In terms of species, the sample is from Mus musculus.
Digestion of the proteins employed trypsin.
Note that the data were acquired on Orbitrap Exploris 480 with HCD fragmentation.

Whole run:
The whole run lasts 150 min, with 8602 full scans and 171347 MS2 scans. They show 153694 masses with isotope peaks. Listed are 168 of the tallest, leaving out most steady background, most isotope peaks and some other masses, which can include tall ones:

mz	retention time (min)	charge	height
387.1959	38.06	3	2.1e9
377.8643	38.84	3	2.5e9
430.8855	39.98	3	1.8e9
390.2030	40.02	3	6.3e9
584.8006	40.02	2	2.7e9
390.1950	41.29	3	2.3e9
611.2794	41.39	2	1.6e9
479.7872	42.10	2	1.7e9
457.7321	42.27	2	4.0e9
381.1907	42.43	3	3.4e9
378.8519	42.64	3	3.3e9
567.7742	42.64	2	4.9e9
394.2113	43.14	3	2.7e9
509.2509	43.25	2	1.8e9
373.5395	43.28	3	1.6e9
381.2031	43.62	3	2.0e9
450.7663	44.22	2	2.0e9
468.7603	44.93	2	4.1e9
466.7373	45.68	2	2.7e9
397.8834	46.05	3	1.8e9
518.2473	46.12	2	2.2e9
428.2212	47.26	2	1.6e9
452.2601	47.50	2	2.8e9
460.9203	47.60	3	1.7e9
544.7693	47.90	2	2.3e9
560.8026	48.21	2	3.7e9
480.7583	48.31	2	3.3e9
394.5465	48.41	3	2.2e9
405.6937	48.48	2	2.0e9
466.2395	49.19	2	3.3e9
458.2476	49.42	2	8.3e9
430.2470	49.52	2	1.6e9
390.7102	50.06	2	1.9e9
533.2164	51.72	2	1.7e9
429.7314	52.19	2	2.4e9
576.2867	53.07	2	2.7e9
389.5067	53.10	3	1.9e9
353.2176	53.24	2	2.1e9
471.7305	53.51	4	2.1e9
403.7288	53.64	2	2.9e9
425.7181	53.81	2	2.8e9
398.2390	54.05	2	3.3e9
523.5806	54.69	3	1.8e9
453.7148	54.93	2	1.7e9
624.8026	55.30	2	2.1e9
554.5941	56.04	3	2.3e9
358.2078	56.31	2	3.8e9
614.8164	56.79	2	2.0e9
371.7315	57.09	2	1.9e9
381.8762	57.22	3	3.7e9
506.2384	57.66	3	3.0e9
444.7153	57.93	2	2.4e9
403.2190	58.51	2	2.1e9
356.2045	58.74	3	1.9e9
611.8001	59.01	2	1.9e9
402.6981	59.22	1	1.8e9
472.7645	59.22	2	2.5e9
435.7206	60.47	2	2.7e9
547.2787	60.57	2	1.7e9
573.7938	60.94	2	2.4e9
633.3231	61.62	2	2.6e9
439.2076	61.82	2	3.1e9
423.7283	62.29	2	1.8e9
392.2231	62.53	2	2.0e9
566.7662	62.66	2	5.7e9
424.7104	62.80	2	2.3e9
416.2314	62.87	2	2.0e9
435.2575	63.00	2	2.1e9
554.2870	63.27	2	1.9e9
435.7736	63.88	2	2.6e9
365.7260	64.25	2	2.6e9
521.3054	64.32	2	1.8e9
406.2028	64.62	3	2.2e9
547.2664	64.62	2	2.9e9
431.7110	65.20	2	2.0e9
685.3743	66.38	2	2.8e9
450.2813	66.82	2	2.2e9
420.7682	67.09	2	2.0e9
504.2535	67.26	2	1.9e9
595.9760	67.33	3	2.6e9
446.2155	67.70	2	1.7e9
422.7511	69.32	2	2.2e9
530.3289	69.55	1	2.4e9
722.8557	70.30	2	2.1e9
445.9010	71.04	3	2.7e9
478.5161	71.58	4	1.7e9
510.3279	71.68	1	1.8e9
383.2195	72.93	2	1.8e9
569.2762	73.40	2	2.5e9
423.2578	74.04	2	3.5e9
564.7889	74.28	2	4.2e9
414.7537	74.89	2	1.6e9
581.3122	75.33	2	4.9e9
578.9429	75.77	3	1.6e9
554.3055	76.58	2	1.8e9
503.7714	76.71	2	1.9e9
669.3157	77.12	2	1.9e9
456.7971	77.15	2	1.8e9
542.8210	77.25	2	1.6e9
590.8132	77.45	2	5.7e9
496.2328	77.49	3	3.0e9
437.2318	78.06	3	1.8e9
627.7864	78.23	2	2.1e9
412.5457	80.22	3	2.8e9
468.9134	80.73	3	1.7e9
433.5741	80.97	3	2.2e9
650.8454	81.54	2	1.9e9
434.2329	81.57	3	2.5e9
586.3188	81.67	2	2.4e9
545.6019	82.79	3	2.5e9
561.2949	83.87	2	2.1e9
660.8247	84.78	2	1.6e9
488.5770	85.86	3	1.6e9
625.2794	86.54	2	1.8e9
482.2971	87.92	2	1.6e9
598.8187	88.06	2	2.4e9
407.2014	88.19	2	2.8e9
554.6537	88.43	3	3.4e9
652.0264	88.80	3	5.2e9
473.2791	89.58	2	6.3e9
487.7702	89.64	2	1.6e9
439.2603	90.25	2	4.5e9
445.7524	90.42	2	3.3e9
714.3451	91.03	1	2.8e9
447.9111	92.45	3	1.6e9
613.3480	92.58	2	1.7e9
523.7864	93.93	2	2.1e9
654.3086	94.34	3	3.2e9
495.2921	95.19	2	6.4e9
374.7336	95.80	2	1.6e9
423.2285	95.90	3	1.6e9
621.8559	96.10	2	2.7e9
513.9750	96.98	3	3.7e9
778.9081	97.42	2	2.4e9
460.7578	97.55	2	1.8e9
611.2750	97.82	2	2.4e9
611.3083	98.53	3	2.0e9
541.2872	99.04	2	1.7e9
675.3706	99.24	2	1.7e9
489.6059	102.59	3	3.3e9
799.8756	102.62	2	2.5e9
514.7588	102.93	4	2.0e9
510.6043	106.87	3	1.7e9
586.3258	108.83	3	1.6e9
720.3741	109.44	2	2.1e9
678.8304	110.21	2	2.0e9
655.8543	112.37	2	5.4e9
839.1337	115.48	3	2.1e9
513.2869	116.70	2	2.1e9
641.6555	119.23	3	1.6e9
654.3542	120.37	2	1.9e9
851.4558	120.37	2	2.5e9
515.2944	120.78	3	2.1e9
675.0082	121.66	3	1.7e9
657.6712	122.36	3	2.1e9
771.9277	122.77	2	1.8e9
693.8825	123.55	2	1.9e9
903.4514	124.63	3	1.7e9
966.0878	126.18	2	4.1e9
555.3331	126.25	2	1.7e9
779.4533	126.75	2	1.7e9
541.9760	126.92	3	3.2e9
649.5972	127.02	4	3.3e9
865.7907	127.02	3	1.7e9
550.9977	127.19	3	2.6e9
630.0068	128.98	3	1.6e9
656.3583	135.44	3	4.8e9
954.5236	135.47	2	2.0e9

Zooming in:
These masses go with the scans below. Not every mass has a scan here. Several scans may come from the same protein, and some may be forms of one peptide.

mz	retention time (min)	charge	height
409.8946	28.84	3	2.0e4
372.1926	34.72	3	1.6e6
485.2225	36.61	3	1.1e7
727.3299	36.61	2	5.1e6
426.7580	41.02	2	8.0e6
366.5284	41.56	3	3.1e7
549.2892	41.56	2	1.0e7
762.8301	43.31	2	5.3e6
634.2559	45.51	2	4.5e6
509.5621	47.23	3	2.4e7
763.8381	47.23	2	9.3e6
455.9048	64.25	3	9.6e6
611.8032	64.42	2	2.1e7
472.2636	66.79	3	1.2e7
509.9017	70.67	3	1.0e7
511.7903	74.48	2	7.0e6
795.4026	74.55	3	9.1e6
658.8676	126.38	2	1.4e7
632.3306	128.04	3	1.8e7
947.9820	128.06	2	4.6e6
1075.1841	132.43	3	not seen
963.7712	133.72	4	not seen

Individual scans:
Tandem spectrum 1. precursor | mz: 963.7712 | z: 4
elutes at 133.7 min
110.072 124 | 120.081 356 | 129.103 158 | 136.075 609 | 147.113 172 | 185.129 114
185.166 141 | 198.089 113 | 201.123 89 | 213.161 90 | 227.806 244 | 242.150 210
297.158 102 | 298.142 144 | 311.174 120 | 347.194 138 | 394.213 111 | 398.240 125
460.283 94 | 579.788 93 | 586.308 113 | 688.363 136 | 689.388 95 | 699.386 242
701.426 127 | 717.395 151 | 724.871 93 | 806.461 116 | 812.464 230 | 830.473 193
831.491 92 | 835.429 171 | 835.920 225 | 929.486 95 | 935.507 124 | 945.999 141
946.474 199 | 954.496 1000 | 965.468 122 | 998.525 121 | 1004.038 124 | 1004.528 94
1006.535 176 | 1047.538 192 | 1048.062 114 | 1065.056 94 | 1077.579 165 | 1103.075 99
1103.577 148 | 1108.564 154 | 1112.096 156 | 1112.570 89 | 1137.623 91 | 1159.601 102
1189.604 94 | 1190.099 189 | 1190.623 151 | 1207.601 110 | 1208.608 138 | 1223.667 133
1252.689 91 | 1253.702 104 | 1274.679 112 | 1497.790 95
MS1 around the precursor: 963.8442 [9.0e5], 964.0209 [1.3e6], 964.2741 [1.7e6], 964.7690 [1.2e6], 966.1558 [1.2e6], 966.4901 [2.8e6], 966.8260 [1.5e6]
Top hit: ALGTGFGIIPVGGTYLIQSVPAELNMDHTVVLQLAEK
Reliability: 90%
Alternative assignments: none found
Source protein: Vacuolar-sorting protein SNF8 (Snf8, Q9CZ28)
Assignments:
  110.072 imm. H
  120.081 imm. F
  129.103 y1-H2O+
  136.075 imm. Y
  147.113 y1+
  185.129 b2+
  185.166 int VL-CO
  201.123 int TV
  213.161 int VL
  242.150 b3+
  298.142 int PAE
  311.174 int PVGG
  347.194 y3+
  460.283 y4+
  586.308 b7-H2O+
  699.386 b8-H2O+
  701.426 y6+
  717.395 b8+
  812.464 b9-H2O+
  830.473 b9+
  945.999 y17-NH3++
  954.496 y17++
  1004.038 y18++
  1047.538 y19++
  1103.075 y20-NH3++
  1103.577 y20-NH3++ 13C
  1159.601 y21-NH3++
  1223.667 b14-H2O+
  1252.689 y11+
  1253.702 y11+ 13C
  1497.790 y13+

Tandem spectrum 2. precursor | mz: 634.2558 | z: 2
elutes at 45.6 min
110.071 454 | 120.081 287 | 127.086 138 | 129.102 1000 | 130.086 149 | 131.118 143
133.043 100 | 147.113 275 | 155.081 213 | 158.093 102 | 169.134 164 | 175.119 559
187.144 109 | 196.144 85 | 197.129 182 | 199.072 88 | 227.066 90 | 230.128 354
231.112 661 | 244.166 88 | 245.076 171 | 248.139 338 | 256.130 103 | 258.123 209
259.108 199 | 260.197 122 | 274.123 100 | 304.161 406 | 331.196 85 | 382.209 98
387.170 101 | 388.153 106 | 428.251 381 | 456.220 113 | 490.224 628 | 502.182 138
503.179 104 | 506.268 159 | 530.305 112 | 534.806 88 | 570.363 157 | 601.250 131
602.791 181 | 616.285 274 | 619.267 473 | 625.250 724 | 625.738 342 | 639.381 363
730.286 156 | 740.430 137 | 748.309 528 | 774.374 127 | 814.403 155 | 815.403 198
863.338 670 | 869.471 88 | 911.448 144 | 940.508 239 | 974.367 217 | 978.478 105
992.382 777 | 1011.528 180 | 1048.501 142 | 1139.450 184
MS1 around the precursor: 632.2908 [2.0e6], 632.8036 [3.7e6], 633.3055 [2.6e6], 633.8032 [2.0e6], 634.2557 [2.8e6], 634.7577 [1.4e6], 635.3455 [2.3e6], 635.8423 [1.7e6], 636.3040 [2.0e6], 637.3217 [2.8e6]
Top hit: QFEDEEGEER
Reliability: 99%
Alternative assignments: none found
Source protein: Apoptotic chromatin condensation inducer in the nucleus (Acin1, Q9JIX8)
Assignments:
  120.081 imm. F
  158.093 y1-NH3+
  175.119 y1+
  227.066 int ED-H2O
  245.076 int ED
  248.139 a2+
  258.123 b2-H2O+
  259.108 b2-NH3+
  304.161 y2+
  387.170 b3-H2O+
  388.153 b3-NH3+
  490.224 y4+
  503.179 b4-NH3+
  619.267 y5+
  625.250 p-H2O++
  625.738 p-NH3++
  748.309 y6+
  863.338 y7+
  974.367 y8-H2O+
  992.382 y8+
  1139.450 y9+

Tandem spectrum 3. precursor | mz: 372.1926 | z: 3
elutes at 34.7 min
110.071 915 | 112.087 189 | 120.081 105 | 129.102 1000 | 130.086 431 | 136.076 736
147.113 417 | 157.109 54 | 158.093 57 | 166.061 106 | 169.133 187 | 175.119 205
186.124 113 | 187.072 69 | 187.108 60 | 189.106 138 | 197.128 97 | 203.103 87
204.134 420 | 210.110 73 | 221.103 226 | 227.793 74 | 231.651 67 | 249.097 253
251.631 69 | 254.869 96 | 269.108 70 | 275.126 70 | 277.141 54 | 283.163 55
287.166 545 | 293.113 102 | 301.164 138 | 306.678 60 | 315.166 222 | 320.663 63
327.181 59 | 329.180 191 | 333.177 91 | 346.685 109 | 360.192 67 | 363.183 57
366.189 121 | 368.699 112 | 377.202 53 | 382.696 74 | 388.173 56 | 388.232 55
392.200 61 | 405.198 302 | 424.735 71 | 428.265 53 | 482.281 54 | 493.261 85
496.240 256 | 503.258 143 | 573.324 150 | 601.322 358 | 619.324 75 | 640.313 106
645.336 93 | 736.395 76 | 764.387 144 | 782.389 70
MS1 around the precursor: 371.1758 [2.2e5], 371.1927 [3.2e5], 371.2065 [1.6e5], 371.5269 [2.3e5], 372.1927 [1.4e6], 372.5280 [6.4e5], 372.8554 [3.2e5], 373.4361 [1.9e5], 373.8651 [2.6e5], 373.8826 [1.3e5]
Top hit: EHRPVYEGK
Reliability: 99%
Alternative assignments: none found
Source protein: Formin-like protein 3 (Fmnl3, Q6ZPF4)
Assignments:
  110.071 imm. H
  112.087 imm. R-NH3
  129.102 y1-H2O+
  130.086 y1-NH3+
  136.076 imm. Y
  147.113 y1+
  169.133 int PV-CO
  186.124 y2-H2O+
  187.072 int EG
  187.108 y2-NH3+
  197.128 int PV
  203.103 b3-H2O++
  204.134 y2+
  249.097 b2-H2O+
  251.631 b4-H2O++
  293.113 int YE
  301.164 b5-H2O++
  315.166 y3-H2O+
  329.180 y8+++
  333.177 y3+
  346.685 y6++
  360.192 int PVY
  366.189 p-H2O+++
  382.696 b6-H2O++
  405.198 b3-H2O+
  424.735 y7++
  493.261 y8++
  496.240 y4+
  601.322 b5-H2O+
  619.324 b5+
  764.387 b6-H2O+
  782.389 b6+

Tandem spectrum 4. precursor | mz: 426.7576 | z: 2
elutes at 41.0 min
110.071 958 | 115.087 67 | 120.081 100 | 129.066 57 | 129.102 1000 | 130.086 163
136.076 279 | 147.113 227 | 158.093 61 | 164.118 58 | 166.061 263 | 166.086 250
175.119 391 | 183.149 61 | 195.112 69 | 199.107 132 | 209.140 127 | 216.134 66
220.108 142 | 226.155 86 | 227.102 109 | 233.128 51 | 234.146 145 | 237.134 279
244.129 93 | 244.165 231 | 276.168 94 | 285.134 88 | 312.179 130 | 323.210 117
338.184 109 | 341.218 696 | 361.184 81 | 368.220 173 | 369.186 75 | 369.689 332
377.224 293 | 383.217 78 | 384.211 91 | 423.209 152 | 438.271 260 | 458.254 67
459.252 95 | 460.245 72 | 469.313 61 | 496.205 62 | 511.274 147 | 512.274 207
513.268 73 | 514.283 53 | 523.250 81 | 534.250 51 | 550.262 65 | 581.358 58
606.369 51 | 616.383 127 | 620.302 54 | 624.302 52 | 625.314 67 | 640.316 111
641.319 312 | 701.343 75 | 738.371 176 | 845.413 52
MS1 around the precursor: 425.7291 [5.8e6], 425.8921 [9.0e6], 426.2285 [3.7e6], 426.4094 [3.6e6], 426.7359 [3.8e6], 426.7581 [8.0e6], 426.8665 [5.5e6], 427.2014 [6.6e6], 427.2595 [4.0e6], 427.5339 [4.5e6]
Top hit: VHFKPPK
Reliability: 99%
Alternative assignments: none found
Source protein: Protein MIX23 (Mix23, Q8R3Q6)
Assignments:
  110.071 imm. H
  120.081 imm. F
  129.102 y1-H2O+
  130.086 y1-NH3+
  147.113 y1+
  209.140 a2+
  226.155 y2-H2O+
  237.134 b2+
  244.165 y2+
  323.210 y3-H2O+
  341.218 y3+
  377.224 y6++
  469.313 y4+
  616.383 y5+

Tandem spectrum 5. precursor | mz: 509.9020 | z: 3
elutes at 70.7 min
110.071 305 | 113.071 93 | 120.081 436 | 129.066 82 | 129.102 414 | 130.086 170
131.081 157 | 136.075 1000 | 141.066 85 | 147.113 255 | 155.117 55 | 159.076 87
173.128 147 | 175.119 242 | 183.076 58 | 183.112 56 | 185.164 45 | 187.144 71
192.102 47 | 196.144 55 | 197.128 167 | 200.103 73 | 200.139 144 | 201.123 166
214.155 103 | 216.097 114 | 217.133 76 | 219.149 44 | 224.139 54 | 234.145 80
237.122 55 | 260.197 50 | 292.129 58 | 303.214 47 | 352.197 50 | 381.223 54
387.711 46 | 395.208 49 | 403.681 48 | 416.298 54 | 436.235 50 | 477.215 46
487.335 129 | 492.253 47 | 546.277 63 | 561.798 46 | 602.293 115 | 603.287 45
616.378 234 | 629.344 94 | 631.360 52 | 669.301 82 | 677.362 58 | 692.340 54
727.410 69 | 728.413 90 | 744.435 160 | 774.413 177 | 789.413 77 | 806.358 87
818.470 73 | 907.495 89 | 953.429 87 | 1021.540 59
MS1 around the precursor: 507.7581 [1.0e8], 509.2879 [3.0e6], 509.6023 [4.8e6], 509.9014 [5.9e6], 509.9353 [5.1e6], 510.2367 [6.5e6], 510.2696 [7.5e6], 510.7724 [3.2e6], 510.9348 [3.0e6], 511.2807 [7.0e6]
Top hit: GTESSIFHC[+57.0215]QFSK
Reliability: 99%
Alternative assignments: none found
Source protein: Scavenger receptor class A member 5 (Scara5, Q8K299)
Assignments:
  110.071 imm. H
  120.081 imm. F
  129.102 y1-H2O+
  130.086 y1-NH3+
  131.081 a2+
  141.066 b2-H2O+
  147.113 y1+
  159.076 b2+
  234.145 y2+
  403.681 y6++
  477.215 y7++
  669.301 y5+
  806.358 y6+
  953.429 y7+

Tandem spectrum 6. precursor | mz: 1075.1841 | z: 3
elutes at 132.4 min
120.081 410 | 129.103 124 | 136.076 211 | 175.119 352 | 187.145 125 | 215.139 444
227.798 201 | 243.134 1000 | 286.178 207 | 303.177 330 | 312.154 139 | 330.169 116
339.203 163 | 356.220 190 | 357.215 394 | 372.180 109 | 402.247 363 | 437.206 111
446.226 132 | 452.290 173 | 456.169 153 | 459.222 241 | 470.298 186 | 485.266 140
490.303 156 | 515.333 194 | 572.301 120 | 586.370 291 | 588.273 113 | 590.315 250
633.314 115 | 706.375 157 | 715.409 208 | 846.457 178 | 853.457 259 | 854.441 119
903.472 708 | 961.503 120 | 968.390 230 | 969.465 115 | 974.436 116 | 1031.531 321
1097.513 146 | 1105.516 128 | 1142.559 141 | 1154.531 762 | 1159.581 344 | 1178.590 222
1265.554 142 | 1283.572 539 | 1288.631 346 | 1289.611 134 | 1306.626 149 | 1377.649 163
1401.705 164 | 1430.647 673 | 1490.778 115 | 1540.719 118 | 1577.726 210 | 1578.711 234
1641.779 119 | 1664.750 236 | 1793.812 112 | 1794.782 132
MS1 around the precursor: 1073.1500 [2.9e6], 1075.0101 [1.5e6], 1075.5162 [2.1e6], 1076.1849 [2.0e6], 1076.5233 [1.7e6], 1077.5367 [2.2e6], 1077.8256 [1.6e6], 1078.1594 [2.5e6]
Top hit: not identified
Some peaks fit a peptide that may have been co-isolated: IEIESFFEGEDFSETLTR, 2+, precursor 1075.00. Ions: y1+ 175.119, b2+ 243.134, b3+ 356.220, y6+ 706.375, y9+ 1097.513, y10+ 1154.531, y11+ 1283.572, y12+ 1430.647, y14+ 1664.750

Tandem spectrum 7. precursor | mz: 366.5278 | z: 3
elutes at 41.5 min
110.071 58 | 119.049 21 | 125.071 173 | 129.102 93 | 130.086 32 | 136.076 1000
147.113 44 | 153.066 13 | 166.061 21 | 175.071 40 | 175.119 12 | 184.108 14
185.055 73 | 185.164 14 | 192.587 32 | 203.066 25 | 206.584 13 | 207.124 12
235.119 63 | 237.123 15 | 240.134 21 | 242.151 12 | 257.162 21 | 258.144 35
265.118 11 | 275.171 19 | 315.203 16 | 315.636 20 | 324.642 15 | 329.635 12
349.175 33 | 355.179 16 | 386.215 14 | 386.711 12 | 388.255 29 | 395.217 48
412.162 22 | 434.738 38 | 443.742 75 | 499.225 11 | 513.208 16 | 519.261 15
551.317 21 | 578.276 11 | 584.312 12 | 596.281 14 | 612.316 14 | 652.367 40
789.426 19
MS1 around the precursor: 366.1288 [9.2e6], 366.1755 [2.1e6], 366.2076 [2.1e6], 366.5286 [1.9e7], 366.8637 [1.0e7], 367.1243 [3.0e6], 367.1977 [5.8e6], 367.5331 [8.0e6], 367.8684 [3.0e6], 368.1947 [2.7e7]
Top hit: NPPHTYIQK
Reliability: 99%
Alternative assignments: none found
Source protein: Formin-like protein 3 (Fmnl3, Q6ZPF4) (or a close relative)
Assignments:
  110.071 imm. H
  129.102 y1-H2O+
  130.086 y1-NH3+
  136.076 imm. Y
  147.113 y1+
  184.108 a2+
  207.124 int PH-CO
  235.119 int PH
  237.123 int TY-CO
  242.151 int IQ
  257.162 y2-H2O+
  258.144 y2-NH3+
  265.118 int TY
  275.171 y2+
  386.215 y6-H2O++
  388.255 y3+
  395.217 y6++
  434.738 y7-H2O++
  443.742 y7++
  551.317 y4+
  596.281 int PPHTY
  612.316 int PHTYI
  652.367 y5+
  789.426 y6+

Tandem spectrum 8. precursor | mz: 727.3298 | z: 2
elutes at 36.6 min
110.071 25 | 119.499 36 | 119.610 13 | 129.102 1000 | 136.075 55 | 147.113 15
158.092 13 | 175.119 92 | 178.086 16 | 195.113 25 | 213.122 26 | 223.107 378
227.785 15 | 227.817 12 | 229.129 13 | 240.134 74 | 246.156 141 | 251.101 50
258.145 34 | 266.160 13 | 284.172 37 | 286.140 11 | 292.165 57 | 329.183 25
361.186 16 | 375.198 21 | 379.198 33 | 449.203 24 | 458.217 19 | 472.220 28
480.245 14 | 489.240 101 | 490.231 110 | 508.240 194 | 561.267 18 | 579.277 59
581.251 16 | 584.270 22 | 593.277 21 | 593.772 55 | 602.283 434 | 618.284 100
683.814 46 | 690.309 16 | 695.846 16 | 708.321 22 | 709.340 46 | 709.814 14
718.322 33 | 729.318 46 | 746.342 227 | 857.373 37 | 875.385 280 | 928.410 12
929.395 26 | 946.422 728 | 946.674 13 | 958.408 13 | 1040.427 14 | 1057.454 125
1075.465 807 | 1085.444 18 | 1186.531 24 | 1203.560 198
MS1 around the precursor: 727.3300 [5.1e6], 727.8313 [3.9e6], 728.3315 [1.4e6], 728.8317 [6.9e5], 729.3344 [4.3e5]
Top hit: SYKEAEQENEAR
Reliability: 99%
Alternative assignments: none found
Source protein: Formin-like protein 3 (Fmnl3, Q6ZPF4)
Assignments:
  136.075 imm. Y
  158.092 y1-NH3+
  175.119 y1+
  223.107 a2+
  229.129 y2-NH3+
  240.134 int KE-H2O
  246.156 y2+
  251.101 b2+
  258.145 int KE
  292.165 int YK
  329.183 int KEA
  361.186 b3-H2O+
  375.198 y3+
  379.198 b3+
  472.220 y4-NH3+
  480.245 a4+
  489.240 y4+
  490.231 b4-H2O+
  508.240 b4+
  561.267 b5-H2O+
  579.277 b5+
  593.277 y10-H2O++
  593.772 y10-NH3++
  602.283 y10++
  618.284 y5+
  683.814 y11++
  690.309 b6-H2O+
  708.321 b6+
  718.322 p-H2O++
  729.318 y6-NH3+
  746.342 y6+
  857.373 y7-H2O+
  875.385 y7+
  928.410 y8-H2O+
  929.395 y8-NH3+
  946.422 y8+
  1057.454 y9-H2O+
  1075.465 y9+
  1186.531 y10-NH3+
  1203.560 y10+

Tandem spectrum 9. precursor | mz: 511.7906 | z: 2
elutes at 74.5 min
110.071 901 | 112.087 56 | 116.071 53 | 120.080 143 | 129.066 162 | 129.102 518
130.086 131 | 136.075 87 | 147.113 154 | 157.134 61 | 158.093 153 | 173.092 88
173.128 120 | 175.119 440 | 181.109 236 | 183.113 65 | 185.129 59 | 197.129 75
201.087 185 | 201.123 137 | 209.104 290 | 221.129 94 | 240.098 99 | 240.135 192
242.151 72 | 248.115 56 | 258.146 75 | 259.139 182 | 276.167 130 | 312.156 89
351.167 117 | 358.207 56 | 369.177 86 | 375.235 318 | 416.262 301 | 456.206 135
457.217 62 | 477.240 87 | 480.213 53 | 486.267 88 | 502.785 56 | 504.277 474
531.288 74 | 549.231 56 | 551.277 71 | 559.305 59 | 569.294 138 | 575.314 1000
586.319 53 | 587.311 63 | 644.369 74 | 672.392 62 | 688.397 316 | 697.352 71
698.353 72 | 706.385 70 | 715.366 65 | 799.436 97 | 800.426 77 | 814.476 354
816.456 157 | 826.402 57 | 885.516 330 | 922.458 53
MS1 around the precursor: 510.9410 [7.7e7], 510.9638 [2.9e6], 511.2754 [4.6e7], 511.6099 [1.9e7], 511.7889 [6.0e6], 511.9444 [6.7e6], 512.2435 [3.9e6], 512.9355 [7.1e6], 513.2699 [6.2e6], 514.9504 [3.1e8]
Top hit: HAGLLDGLAR
Reliability: 99%
Alternative assignments: none found
Source protein: Scavenger receptor class A member 5 (Scara5, Q8K299)
Assignments:
  110.071 imm. H
  112.087 imm. R-NH3
  158.093 y1-NH3+
  175.119 y1+
  181.109 a2+
  209.104 b2+
  242.151 int AGL
  248.115 b3-H2O+
  416.262 y4+
  502.785 p-H2O++
  531.288 y5+
  644.369 y6+
  814.476 y8+
  885.516 y9+
Probably mixed in: EKESLQQLAEVTR, 3+, precursor 510.94. Ions: b2+ 258.146, y2+ 276.167, y3+ 375.235, y4+ 504.277, y5+ 575.314, y6+ 688.397, b6+ 715.366, y7+ 816.456

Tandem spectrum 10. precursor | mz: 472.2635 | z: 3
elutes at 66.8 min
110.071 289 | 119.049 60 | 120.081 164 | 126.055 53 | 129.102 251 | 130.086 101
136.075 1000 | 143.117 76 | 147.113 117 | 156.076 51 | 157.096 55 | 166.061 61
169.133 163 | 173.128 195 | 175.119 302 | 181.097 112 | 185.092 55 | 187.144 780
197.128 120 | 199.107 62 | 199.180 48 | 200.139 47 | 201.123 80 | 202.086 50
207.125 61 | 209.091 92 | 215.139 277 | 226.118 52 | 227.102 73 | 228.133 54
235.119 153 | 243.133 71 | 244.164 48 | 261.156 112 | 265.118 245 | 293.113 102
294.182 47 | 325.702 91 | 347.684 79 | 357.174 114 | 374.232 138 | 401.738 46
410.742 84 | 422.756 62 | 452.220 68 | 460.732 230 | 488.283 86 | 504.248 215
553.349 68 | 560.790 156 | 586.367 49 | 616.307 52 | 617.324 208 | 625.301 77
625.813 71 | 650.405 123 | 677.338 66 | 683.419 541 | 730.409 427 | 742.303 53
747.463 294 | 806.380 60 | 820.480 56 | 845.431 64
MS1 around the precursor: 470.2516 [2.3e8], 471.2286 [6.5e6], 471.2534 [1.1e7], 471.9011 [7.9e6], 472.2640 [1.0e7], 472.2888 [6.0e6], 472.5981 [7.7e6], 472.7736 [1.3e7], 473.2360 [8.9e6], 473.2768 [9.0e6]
Top hit: EPLASPHPAQLVR
Reliability: 90%
Alternative assignments: none found
Source protein: a variant or close relative of Apoptotic chromatin condensation inducer in the nucleus (Acin1, Q9JIX8)
Assignments:
  110.071 imm. H
  175.119 y1+
  199.107 a2+
  209.091 b2-H2O+
  227.102 b2+
  410.742 y7++
  586.367 y5+
  683.419 y6+
  820.480 y7+

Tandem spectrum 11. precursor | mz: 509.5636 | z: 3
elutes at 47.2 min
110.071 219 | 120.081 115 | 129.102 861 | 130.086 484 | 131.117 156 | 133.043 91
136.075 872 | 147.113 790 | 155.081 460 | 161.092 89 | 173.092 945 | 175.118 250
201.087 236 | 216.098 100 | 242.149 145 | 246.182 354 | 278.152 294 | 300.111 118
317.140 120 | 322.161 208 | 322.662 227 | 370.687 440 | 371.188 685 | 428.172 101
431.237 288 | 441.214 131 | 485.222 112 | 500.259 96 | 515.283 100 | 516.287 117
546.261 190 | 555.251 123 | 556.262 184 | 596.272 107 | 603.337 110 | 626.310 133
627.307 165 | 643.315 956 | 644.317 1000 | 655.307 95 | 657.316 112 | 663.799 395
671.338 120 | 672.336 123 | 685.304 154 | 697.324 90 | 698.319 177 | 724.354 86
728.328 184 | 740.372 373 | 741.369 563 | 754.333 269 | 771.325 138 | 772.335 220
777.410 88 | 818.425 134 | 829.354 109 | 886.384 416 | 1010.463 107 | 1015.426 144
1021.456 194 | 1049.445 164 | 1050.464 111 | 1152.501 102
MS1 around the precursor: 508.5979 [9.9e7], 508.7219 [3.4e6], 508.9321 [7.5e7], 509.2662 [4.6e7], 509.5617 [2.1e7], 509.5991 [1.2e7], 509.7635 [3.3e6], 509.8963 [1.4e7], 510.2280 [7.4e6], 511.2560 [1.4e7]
Top hit: AEC[+57.0215]RPAASENYMK
Reliability: 99%
Alternative assignments: none found
Source protein: General transcription factor IIF subunit 2 (Gtf2f2, Q8R0A0)
Assignments:
  129.102 y1-H2O+
  130.086 y1-NH3+
  133.043 imm. C(cam)
  136.075 imm. Y
  147.113 y1+
  173.092 a2+
  201.087 b2+
  278.152 y2+
  441.214 y3+
  555.251 y4+
  657.316 a6+
  663.799 y11++
  685.304 b6+
  728.328 y12++
  771.325 y6+
  1010.463 y9+

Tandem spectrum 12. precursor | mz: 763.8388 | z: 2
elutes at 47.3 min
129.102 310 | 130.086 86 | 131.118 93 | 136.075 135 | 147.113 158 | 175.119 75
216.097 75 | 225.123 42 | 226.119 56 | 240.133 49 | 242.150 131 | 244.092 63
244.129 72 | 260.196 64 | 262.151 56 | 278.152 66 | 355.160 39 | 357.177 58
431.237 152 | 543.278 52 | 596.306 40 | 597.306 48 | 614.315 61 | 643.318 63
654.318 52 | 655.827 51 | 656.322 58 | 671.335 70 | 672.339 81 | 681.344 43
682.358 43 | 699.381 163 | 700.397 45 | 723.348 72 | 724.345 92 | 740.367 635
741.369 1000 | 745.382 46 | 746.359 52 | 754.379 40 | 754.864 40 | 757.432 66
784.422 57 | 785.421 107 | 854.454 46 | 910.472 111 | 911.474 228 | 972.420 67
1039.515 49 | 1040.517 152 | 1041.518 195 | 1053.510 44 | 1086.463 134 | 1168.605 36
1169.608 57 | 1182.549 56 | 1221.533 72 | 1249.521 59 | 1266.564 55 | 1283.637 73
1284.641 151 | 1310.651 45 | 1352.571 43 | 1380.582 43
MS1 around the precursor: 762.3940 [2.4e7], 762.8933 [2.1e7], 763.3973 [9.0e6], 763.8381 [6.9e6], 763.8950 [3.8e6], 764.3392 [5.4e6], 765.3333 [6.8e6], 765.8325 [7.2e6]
Top hit: AEC[+57.0215]RPAASENYMK
Reliability: 90%
Alternative assignments: none found
Source protein: General transcription factor IIF subunit 2 (Gtf2f2, Q8R0A0)
Assignments:
  129.102 y1-H2O+
  130.086 y1-NH3+
  136.075 imm. Y
  147.113 y1+
  278.152 y2+
  972.420 b9+
  1086.463 b10+
  1221.533 a11+
  1249.521 b11+

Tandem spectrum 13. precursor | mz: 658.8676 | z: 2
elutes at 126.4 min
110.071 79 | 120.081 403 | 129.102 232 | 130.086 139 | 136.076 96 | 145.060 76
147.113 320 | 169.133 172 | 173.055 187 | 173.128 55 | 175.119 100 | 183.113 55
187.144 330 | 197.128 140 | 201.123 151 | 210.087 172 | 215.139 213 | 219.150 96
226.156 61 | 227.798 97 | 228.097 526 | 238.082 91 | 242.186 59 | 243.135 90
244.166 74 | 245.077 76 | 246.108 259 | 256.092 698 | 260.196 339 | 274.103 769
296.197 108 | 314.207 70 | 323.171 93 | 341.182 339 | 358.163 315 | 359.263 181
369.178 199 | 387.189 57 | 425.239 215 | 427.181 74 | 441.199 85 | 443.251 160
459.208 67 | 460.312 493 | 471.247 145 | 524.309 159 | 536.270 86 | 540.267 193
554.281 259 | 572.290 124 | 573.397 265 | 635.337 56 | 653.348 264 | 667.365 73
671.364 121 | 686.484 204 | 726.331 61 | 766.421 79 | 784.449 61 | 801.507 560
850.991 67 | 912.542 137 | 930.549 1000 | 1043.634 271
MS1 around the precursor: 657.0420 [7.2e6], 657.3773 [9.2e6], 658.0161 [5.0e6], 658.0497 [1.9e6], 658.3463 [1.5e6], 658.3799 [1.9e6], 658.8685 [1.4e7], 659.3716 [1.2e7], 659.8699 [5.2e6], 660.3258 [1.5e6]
Top hit: DGTIEDIITVLK
Reliability: 99%
Alternative assignments: none found
Source protein: Formin-like protein 3 (Fmnl3, Q6ZPF4)
Assignments:
  129.102 y1-H2O+
  130.086 y1-NH3+
  145.060 a2+
  147.113 y1+
  173.055 b2+
  173.128 int TV-CO
  183.113 int TV-H2O
  187.144 int TI-CO
  197.128 int TI-H2O
  201.123 int TV
  215.139 int TI
  242.186 y2-H2O+
  243.135 int IE
  245.077 int ED
  246.108 a3+
  256.092 b3-H2O+
  260.196 y2+
  274.103 b3+
  296.197 int ITV-H2O
  314.207 int ITV
  358.163 int IED
  359.263 y3+
  369.178 b4-H2O+
  387.189 b4+
  443.251 int DIIT
  459.208 int TIED
  460.312 y4+
  471.247 int IEDI
  573.397 y5+
  686.484 y6+
  726.331 b7-H2O+
  801.507 y7+
  912.542 y8-H2O+
  930.549 y8+
  1043.634 y9+

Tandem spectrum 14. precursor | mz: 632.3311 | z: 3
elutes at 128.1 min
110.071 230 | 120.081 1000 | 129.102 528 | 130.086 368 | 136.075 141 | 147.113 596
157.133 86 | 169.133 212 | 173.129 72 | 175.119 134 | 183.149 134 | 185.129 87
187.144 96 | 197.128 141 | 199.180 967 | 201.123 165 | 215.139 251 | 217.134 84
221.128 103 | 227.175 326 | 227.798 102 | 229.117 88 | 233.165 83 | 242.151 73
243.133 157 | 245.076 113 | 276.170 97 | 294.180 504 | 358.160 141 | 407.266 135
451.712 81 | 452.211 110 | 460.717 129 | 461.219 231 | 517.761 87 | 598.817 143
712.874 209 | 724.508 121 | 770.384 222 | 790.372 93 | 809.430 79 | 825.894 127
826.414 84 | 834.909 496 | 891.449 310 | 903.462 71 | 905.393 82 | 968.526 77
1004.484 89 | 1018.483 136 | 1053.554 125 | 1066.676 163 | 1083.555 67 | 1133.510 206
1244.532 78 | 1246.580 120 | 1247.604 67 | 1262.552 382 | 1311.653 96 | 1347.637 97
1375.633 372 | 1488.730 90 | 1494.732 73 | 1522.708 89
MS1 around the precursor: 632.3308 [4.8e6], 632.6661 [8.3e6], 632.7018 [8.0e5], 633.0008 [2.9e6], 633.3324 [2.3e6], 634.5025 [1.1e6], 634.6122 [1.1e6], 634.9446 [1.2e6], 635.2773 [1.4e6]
Top hit: ILEDLDLDRFEELFK
Reliability: 99%
Alternative assignments: none found
Source protein: Formin-like protein 3 (Fmnl3, Q6ZPF4)
Assignments:
  120.081 imm. F
  129.102 y1-H2O+
  130.086 y1-NH3+
  147.113 y1+
  199.180 a2+
  201.123 int DL-CO
  215.139 int LE-CO
  227.175 b2+
  229.117 int DL
  243.133 int LE
  245.076 int ED
  276.170 y2-H2O+
  294.180 y2+
  358.160 int LED
  407.266 y3+
  598.817 y9++
  712.874 y11++
  770.384 y12++
  825.894 y13-H2O++
  834.909 y13++
  891.449 y14++
  968.526 y7+
  1083.555 b9+
  1311.653 y10+
  1488.730 b12+

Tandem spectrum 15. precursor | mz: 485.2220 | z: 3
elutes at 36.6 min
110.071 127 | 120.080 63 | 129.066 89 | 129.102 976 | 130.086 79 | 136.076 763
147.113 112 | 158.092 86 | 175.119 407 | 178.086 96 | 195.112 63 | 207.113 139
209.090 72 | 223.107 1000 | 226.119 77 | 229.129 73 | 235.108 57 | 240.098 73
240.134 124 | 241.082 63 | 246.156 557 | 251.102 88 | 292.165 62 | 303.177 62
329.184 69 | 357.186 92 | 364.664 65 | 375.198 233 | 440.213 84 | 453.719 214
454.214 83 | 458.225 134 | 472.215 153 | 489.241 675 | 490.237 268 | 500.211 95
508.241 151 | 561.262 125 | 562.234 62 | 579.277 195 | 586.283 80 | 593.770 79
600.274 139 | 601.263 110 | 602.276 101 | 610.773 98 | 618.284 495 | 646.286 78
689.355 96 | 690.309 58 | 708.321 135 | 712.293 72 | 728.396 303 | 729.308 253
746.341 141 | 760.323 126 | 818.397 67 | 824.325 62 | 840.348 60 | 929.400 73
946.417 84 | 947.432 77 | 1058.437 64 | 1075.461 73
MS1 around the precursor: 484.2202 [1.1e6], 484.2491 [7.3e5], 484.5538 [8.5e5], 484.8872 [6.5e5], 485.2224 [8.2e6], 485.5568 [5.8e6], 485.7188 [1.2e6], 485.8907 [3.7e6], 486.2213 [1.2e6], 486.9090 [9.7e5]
The same neutral mass as scan 8, at another charge and at about the same time. Shared peaks include that scan's y2+, y3+, y4+, y5+, y6+, y8+, y9+ and y10++.
Top hit: SYKEAEQENEAR
Reliability: 99%
Alternative assignments: none found
Source protein: Formin-like protein 3 (Fmnl3, Q6ZPF4)
Assignments:
  136.076 imm. Y
  158.092 y1-NH3+
  175.119 y1+
  223.107 a2+
  229.129 y2-NH3+
  246.156 y2+
  251.102 b2+
  292.165 int YK
  329.184 int KEA
  357.186 y3-H2O+
  364.664 y6-H2O++
  375.198 y3+
  458.225 int KEAE
  472.215 y4-NH3+
  489.241 y4+
  508.241 b4+
  561.262 b5-H2O+
  579.277 b5+
  593.770 y10-NH3++
  600.274 y5-H2O+
  601.263 y5-NH3+
  602.276 y10++
  618.284 y5+
  690.309 b6-H2O+
  708.321 b6+
  729.308 y6-NH3+
  746.341 y6+
  929.400 y8-NH3+
  946.417 y8+
  1058.437 y9-NH3+
  1075.461 y9+

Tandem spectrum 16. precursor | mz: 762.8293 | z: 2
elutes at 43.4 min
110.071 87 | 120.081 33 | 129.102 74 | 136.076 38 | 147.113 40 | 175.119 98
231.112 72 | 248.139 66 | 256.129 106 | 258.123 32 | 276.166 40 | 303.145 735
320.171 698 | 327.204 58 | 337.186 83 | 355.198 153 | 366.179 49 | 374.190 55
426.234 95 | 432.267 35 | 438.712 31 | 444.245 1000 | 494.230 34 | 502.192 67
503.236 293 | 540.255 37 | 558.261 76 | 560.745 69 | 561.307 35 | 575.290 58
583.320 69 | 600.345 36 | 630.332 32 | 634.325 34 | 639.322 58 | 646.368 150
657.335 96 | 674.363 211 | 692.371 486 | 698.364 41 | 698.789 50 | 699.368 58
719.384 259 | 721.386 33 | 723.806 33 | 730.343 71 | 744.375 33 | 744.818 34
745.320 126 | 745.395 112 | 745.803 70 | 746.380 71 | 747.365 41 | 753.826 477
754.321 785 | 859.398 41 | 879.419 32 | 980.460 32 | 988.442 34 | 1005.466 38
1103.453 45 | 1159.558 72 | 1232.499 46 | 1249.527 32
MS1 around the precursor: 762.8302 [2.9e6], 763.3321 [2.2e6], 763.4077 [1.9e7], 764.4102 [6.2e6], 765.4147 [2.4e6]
Against scan 2, the neutral mass is about 257.15 Da heavier. Recurring here: scan 2's y1+. Shifted by that mass: scan 2's y2+ to 561.307 (y4+ here), y4+ to 747.365 (y6+ here), y6+ to 1005.466 (y8+ here), y8+ to 1249.527 (y10+ here).
Top hit: QFEDEEGEERTR
Reliability: 99%
Alternative assignments: none found
Source protein: Apoptotic chromatin condensation inducer in the nucleus (Acin1, Q9JIX8)
Assignments:
  120.081 imm. F
  175.119 y1+
  248.139 a2+
  258.123 b2-H2O+
  276.166 y2+
  374.190 y6++
  432.267 y3+
  438.712 y7++
  494.230 y8-H2O++
  502.192 b4-H2O+
  503.236 y8++
  560.745 y9++
  561.307 y4+
  730.343 y6-NH3+
  747.365 y6+
  753.826 p-H2O++
  754.321 p-NH3++
  859.398 y7-NH3+
  988.442 y8-NH3+
  1005.466 y8+
  1103.453 y9-NH3+
  1232.499 y10-NH3+
  1249.527 y10+

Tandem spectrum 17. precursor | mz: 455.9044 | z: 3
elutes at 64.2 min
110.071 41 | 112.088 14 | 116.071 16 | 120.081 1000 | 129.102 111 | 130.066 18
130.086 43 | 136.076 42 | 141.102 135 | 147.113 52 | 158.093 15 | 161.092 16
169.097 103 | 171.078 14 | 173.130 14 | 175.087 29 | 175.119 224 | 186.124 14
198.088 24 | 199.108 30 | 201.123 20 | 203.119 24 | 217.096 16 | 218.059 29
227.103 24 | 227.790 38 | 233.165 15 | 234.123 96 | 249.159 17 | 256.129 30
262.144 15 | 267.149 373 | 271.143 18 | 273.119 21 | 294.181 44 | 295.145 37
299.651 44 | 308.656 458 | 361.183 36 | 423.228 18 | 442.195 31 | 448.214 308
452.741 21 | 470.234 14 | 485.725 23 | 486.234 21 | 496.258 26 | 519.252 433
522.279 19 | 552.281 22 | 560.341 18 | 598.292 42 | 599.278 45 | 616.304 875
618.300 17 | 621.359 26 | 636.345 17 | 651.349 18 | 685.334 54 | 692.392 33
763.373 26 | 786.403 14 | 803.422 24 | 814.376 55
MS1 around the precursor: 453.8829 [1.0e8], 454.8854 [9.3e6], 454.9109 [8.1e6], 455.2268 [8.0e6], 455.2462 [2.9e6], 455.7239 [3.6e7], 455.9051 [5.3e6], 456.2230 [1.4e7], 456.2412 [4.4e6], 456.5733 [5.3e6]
Top hit: NFLSTNEGKLDK
Reliability: 99%
Alternative assignments: none found
Source protein: Formin-like protein 3 (Fmnl3, Q6ZPF4)
Assignments:
  120.081 imm. F
  129.102 y1-H2O+
  130.086 y1-NH3+
  147.113 y1+
  234.123 a2+
  262.144 y2+
  452.741 y8++
  496.258 y9++
  560.341 y5+
  786.403 y7-NH3+
  803.422 y7+
Probably mixed in: FFPASADR, 2+, precursor 455.72. Ions: y1+ 175.119, b2+ 295.145, y3+ 361.183, y4+ 448.214, y5+ 519.252, y6+ 616.304, y7+ 763.373

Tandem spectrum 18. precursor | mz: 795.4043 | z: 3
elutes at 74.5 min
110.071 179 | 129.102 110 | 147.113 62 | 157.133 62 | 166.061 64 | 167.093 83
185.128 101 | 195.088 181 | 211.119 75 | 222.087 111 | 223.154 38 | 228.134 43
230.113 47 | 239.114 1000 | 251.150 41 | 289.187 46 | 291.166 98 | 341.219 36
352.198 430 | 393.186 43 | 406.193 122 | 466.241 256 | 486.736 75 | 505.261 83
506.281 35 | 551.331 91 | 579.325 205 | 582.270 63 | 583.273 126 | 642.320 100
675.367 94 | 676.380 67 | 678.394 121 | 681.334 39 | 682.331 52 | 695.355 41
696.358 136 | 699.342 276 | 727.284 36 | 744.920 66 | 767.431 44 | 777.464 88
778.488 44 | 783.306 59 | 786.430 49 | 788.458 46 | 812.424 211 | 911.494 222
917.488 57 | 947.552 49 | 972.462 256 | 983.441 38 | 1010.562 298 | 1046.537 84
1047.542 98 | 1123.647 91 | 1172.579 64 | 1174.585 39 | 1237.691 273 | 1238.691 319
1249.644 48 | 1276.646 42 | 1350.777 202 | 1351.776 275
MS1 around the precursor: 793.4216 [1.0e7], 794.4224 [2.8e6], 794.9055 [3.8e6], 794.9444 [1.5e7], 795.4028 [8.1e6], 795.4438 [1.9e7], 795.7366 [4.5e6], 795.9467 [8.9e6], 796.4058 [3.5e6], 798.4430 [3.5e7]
Top hit: QQQEKETQIVSLPQEENEVK
Reliability: 60%
Alternative assignments: none found
Source protein: Apoptotic chromatin condensation inducer in the nucleus (Acin1, Q9JIX8), if the peptide is right
Assignments:
  129.102 y1-H2O+
  147.113 y1+
  239.114 b2-H2O+
  341.219 int QIV
  486.736 y8++
  642.320 b5+
  727.284 int PQEENE
  972.462 y8+
  983.441 b8-NH3+
  1172.579 y10+

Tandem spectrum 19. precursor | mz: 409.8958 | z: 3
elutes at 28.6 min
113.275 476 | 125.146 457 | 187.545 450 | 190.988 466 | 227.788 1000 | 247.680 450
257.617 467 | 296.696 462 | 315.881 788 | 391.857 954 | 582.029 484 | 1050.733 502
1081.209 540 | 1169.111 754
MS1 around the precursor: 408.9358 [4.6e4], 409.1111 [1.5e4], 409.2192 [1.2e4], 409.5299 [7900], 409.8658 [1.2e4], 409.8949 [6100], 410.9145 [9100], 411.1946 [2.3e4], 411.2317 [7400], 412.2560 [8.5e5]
Top hit: QQQELIAELR
Reliability: 30%
Alternative assignments: none found
Source protein: Formin-like protein 3 (Fmnl3, Q6ZPF4) (or a close relative), if the peptide is right
Assignments: -

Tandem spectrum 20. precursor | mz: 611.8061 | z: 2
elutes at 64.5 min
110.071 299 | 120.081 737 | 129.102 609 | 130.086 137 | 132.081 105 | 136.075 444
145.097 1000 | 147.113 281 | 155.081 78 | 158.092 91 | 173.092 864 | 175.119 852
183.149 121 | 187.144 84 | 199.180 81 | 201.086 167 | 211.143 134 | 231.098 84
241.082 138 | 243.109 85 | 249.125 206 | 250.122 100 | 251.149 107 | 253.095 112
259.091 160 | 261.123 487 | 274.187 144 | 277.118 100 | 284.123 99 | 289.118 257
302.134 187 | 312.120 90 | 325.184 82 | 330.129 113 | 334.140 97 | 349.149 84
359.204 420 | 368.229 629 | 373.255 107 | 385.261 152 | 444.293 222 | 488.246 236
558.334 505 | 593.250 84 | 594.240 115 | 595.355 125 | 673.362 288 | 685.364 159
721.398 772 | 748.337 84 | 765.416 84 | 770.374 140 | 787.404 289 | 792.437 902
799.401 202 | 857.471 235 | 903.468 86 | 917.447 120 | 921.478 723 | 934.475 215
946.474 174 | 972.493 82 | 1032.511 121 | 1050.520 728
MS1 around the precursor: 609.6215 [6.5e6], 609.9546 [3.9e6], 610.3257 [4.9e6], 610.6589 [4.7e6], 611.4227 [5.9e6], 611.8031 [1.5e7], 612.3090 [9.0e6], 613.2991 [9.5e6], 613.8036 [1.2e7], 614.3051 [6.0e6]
Top hit: TAEEAYNAVVR
Reliability: 99%
Alternative assignments: none found
Source protein: Formin-like protein 3 (Fmnl3, Q6ZPF4)
Assignments:
  136.075 imm. Y
  145.097 a2+
  155.081 b2-H2O+
  158.092 y1-NH3+
  173.092 b2+
  175.119 y1+
  201.086 int AE
  231.098 int EE-CO
  241.082 int EE-H2O
  259.091 int EE
  274.187 y2+
  284.123 b3-H2O+
  302.134 b3+
  312.120 int AEE-H2O
  330.129 int AEE
  349.149 int AYN
  373.255 y3+
  444.293 y4+
  558.334 y5+
  721.398 y6+
  792.437 y7+
  903.468 y8-H2O+
  921.478 y8+
  1032.511 y9-H2O+
  1050.520 y9+

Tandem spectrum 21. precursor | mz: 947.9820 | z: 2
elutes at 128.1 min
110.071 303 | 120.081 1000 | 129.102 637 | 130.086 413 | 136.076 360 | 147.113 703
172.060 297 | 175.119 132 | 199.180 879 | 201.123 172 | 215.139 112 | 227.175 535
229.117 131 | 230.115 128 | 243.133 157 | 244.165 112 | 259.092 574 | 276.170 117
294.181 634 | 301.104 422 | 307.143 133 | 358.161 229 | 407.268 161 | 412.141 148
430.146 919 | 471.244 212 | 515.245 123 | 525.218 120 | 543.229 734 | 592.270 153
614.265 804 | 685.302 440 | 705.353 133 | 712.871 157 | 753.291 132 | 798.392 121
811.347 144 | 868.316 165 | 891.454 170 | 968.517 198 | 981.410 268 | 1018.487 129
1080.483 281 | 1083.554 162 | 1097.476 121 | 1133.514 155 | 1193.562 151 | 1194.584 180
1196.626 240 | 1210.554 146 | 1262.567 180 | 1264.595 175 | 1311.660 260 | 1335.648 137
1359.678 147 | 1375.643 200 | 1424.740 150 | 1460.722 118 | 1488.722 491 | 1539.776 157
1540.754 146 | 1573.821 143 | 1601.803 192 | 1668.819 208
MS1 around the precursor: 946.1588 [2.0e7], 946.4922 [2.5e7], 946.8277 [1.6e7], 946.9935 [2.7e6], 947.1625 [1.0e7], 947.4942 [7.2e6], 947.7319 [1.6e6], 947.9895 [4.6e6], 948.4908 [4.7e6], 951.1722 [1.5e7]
The same neutral mass as scan 14, at another charge and at about the same time. Recurring here: that scan's b12+, y1+, y2+, y3+, y7+, y10+, y11++ and y14++.
Top hit: ILEDLDLDRFEELFK
Reliability: 90%
Alternative assignments: none found
Source protein: Formin-like protein 3 (Fmnl3, Q6ZPF4)
Assignments:
  120.081 imm. F
  129.102 y1-H2O+
  130.086 y1-NH3+
  147.113 y1+
  199.180 a2+
  227.175 b2+
  276.170 y2-H2O+
  294.181 y2+
  358.161 int LED
  407.268 y3+
  471.244 b4+
  712.871 y11++
  891.454 y14++
  968.517 y7+
  1083.554 b9+
  1196.626 y9+
  1311.660 y10+
  1359.678 b11+
  1424.740 y11+
  1460.722 a12+
  1488.722 b12+
  1539.776 y12+
  1601.803 b13+
  1668.819 y13+

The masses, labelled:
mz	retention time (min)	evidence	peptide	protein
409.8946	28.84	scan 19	QQQELIAELR (only a guess)	Fmnl3 (or a close relative), if the peptide is right
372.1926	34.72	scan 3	EHRPVYEGK	Fmnl3
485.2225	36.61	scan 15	SYKEAEQENEAR	Fmnl3
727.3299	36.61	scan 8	SYKEAEQENEAR	Fmnl3
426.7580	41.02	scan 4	VHFKPPK	Mix23
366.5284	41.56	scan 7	NPPHTYIQK	Fmnl3 (or a close relative)
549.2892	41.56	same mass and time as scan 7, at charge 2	NPPHTYIQK	Fmnl3 (or a close relative)
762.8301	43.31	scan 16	QFEDEEGEERTR	Acin1
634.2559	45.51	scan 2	QFEDEEGEER	Acin1
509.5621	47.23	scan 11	AEC[+57.0215]RPAASENYMK	Gtf2f2
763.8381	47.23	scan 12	AEC[+57.0215]RPAASENYMK	Gtf2f2
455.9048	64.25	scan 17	NFLSTNEGKLDK	Fmnl3
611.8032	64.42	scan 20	TAEEAYNAVVR	Fmnl3
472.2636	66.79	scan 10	EPLASPHPAQLVR	a variant or close relative of Acin1
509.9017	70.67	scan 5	GTESSIFHC[+57.0215]QFSK	Scara5
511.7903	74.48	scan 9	HAGLLDGLAR	Scara5
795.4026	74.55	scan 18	QQQEKETQIVSLPQEENEVK (uncertain)	Acin1, if the peptide is right
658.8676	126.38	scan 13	DGTIEDIITVLK	Fmnl3
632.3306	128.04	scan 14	ILEDLDLDRFEELFK	Fmnl3
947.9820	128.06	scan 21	ILEDLDLDRFEELFK	Fmnl3
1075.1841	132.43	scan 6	unknown	-
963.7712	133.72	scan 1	ALGTGFGIIPVGGTYLIQSVPAELNMDHTVVLQLAEK	Snf8

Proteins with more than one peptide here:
- Scans 2, 10 and 16: 3 peptides of Apoptotic chromatin condensation inducer in the nucleus (Acin1, Q9JIX8) or of its close relatives. Scan 18 may belong here too.
- Scans 3, 7, 8, 13, 14, 15, 17, 20 and 21: 7 peptides of Formin-like protein 3 (Fmnl3, Q6ZPF4). These scans cover residues 77-85, 597-611, 872-883, 890-900, 924-935 and 981-1001 of its 1028 residues. 1 of the peptides could also come from a close relative. Scan 19 may belong here too.
- Scans 5 and 9: 2 peptides of Scavenger receptor class A member 5 (Scara5, Q8K299). These scans cover residues 202-211 and 460-472 of its 491 residues.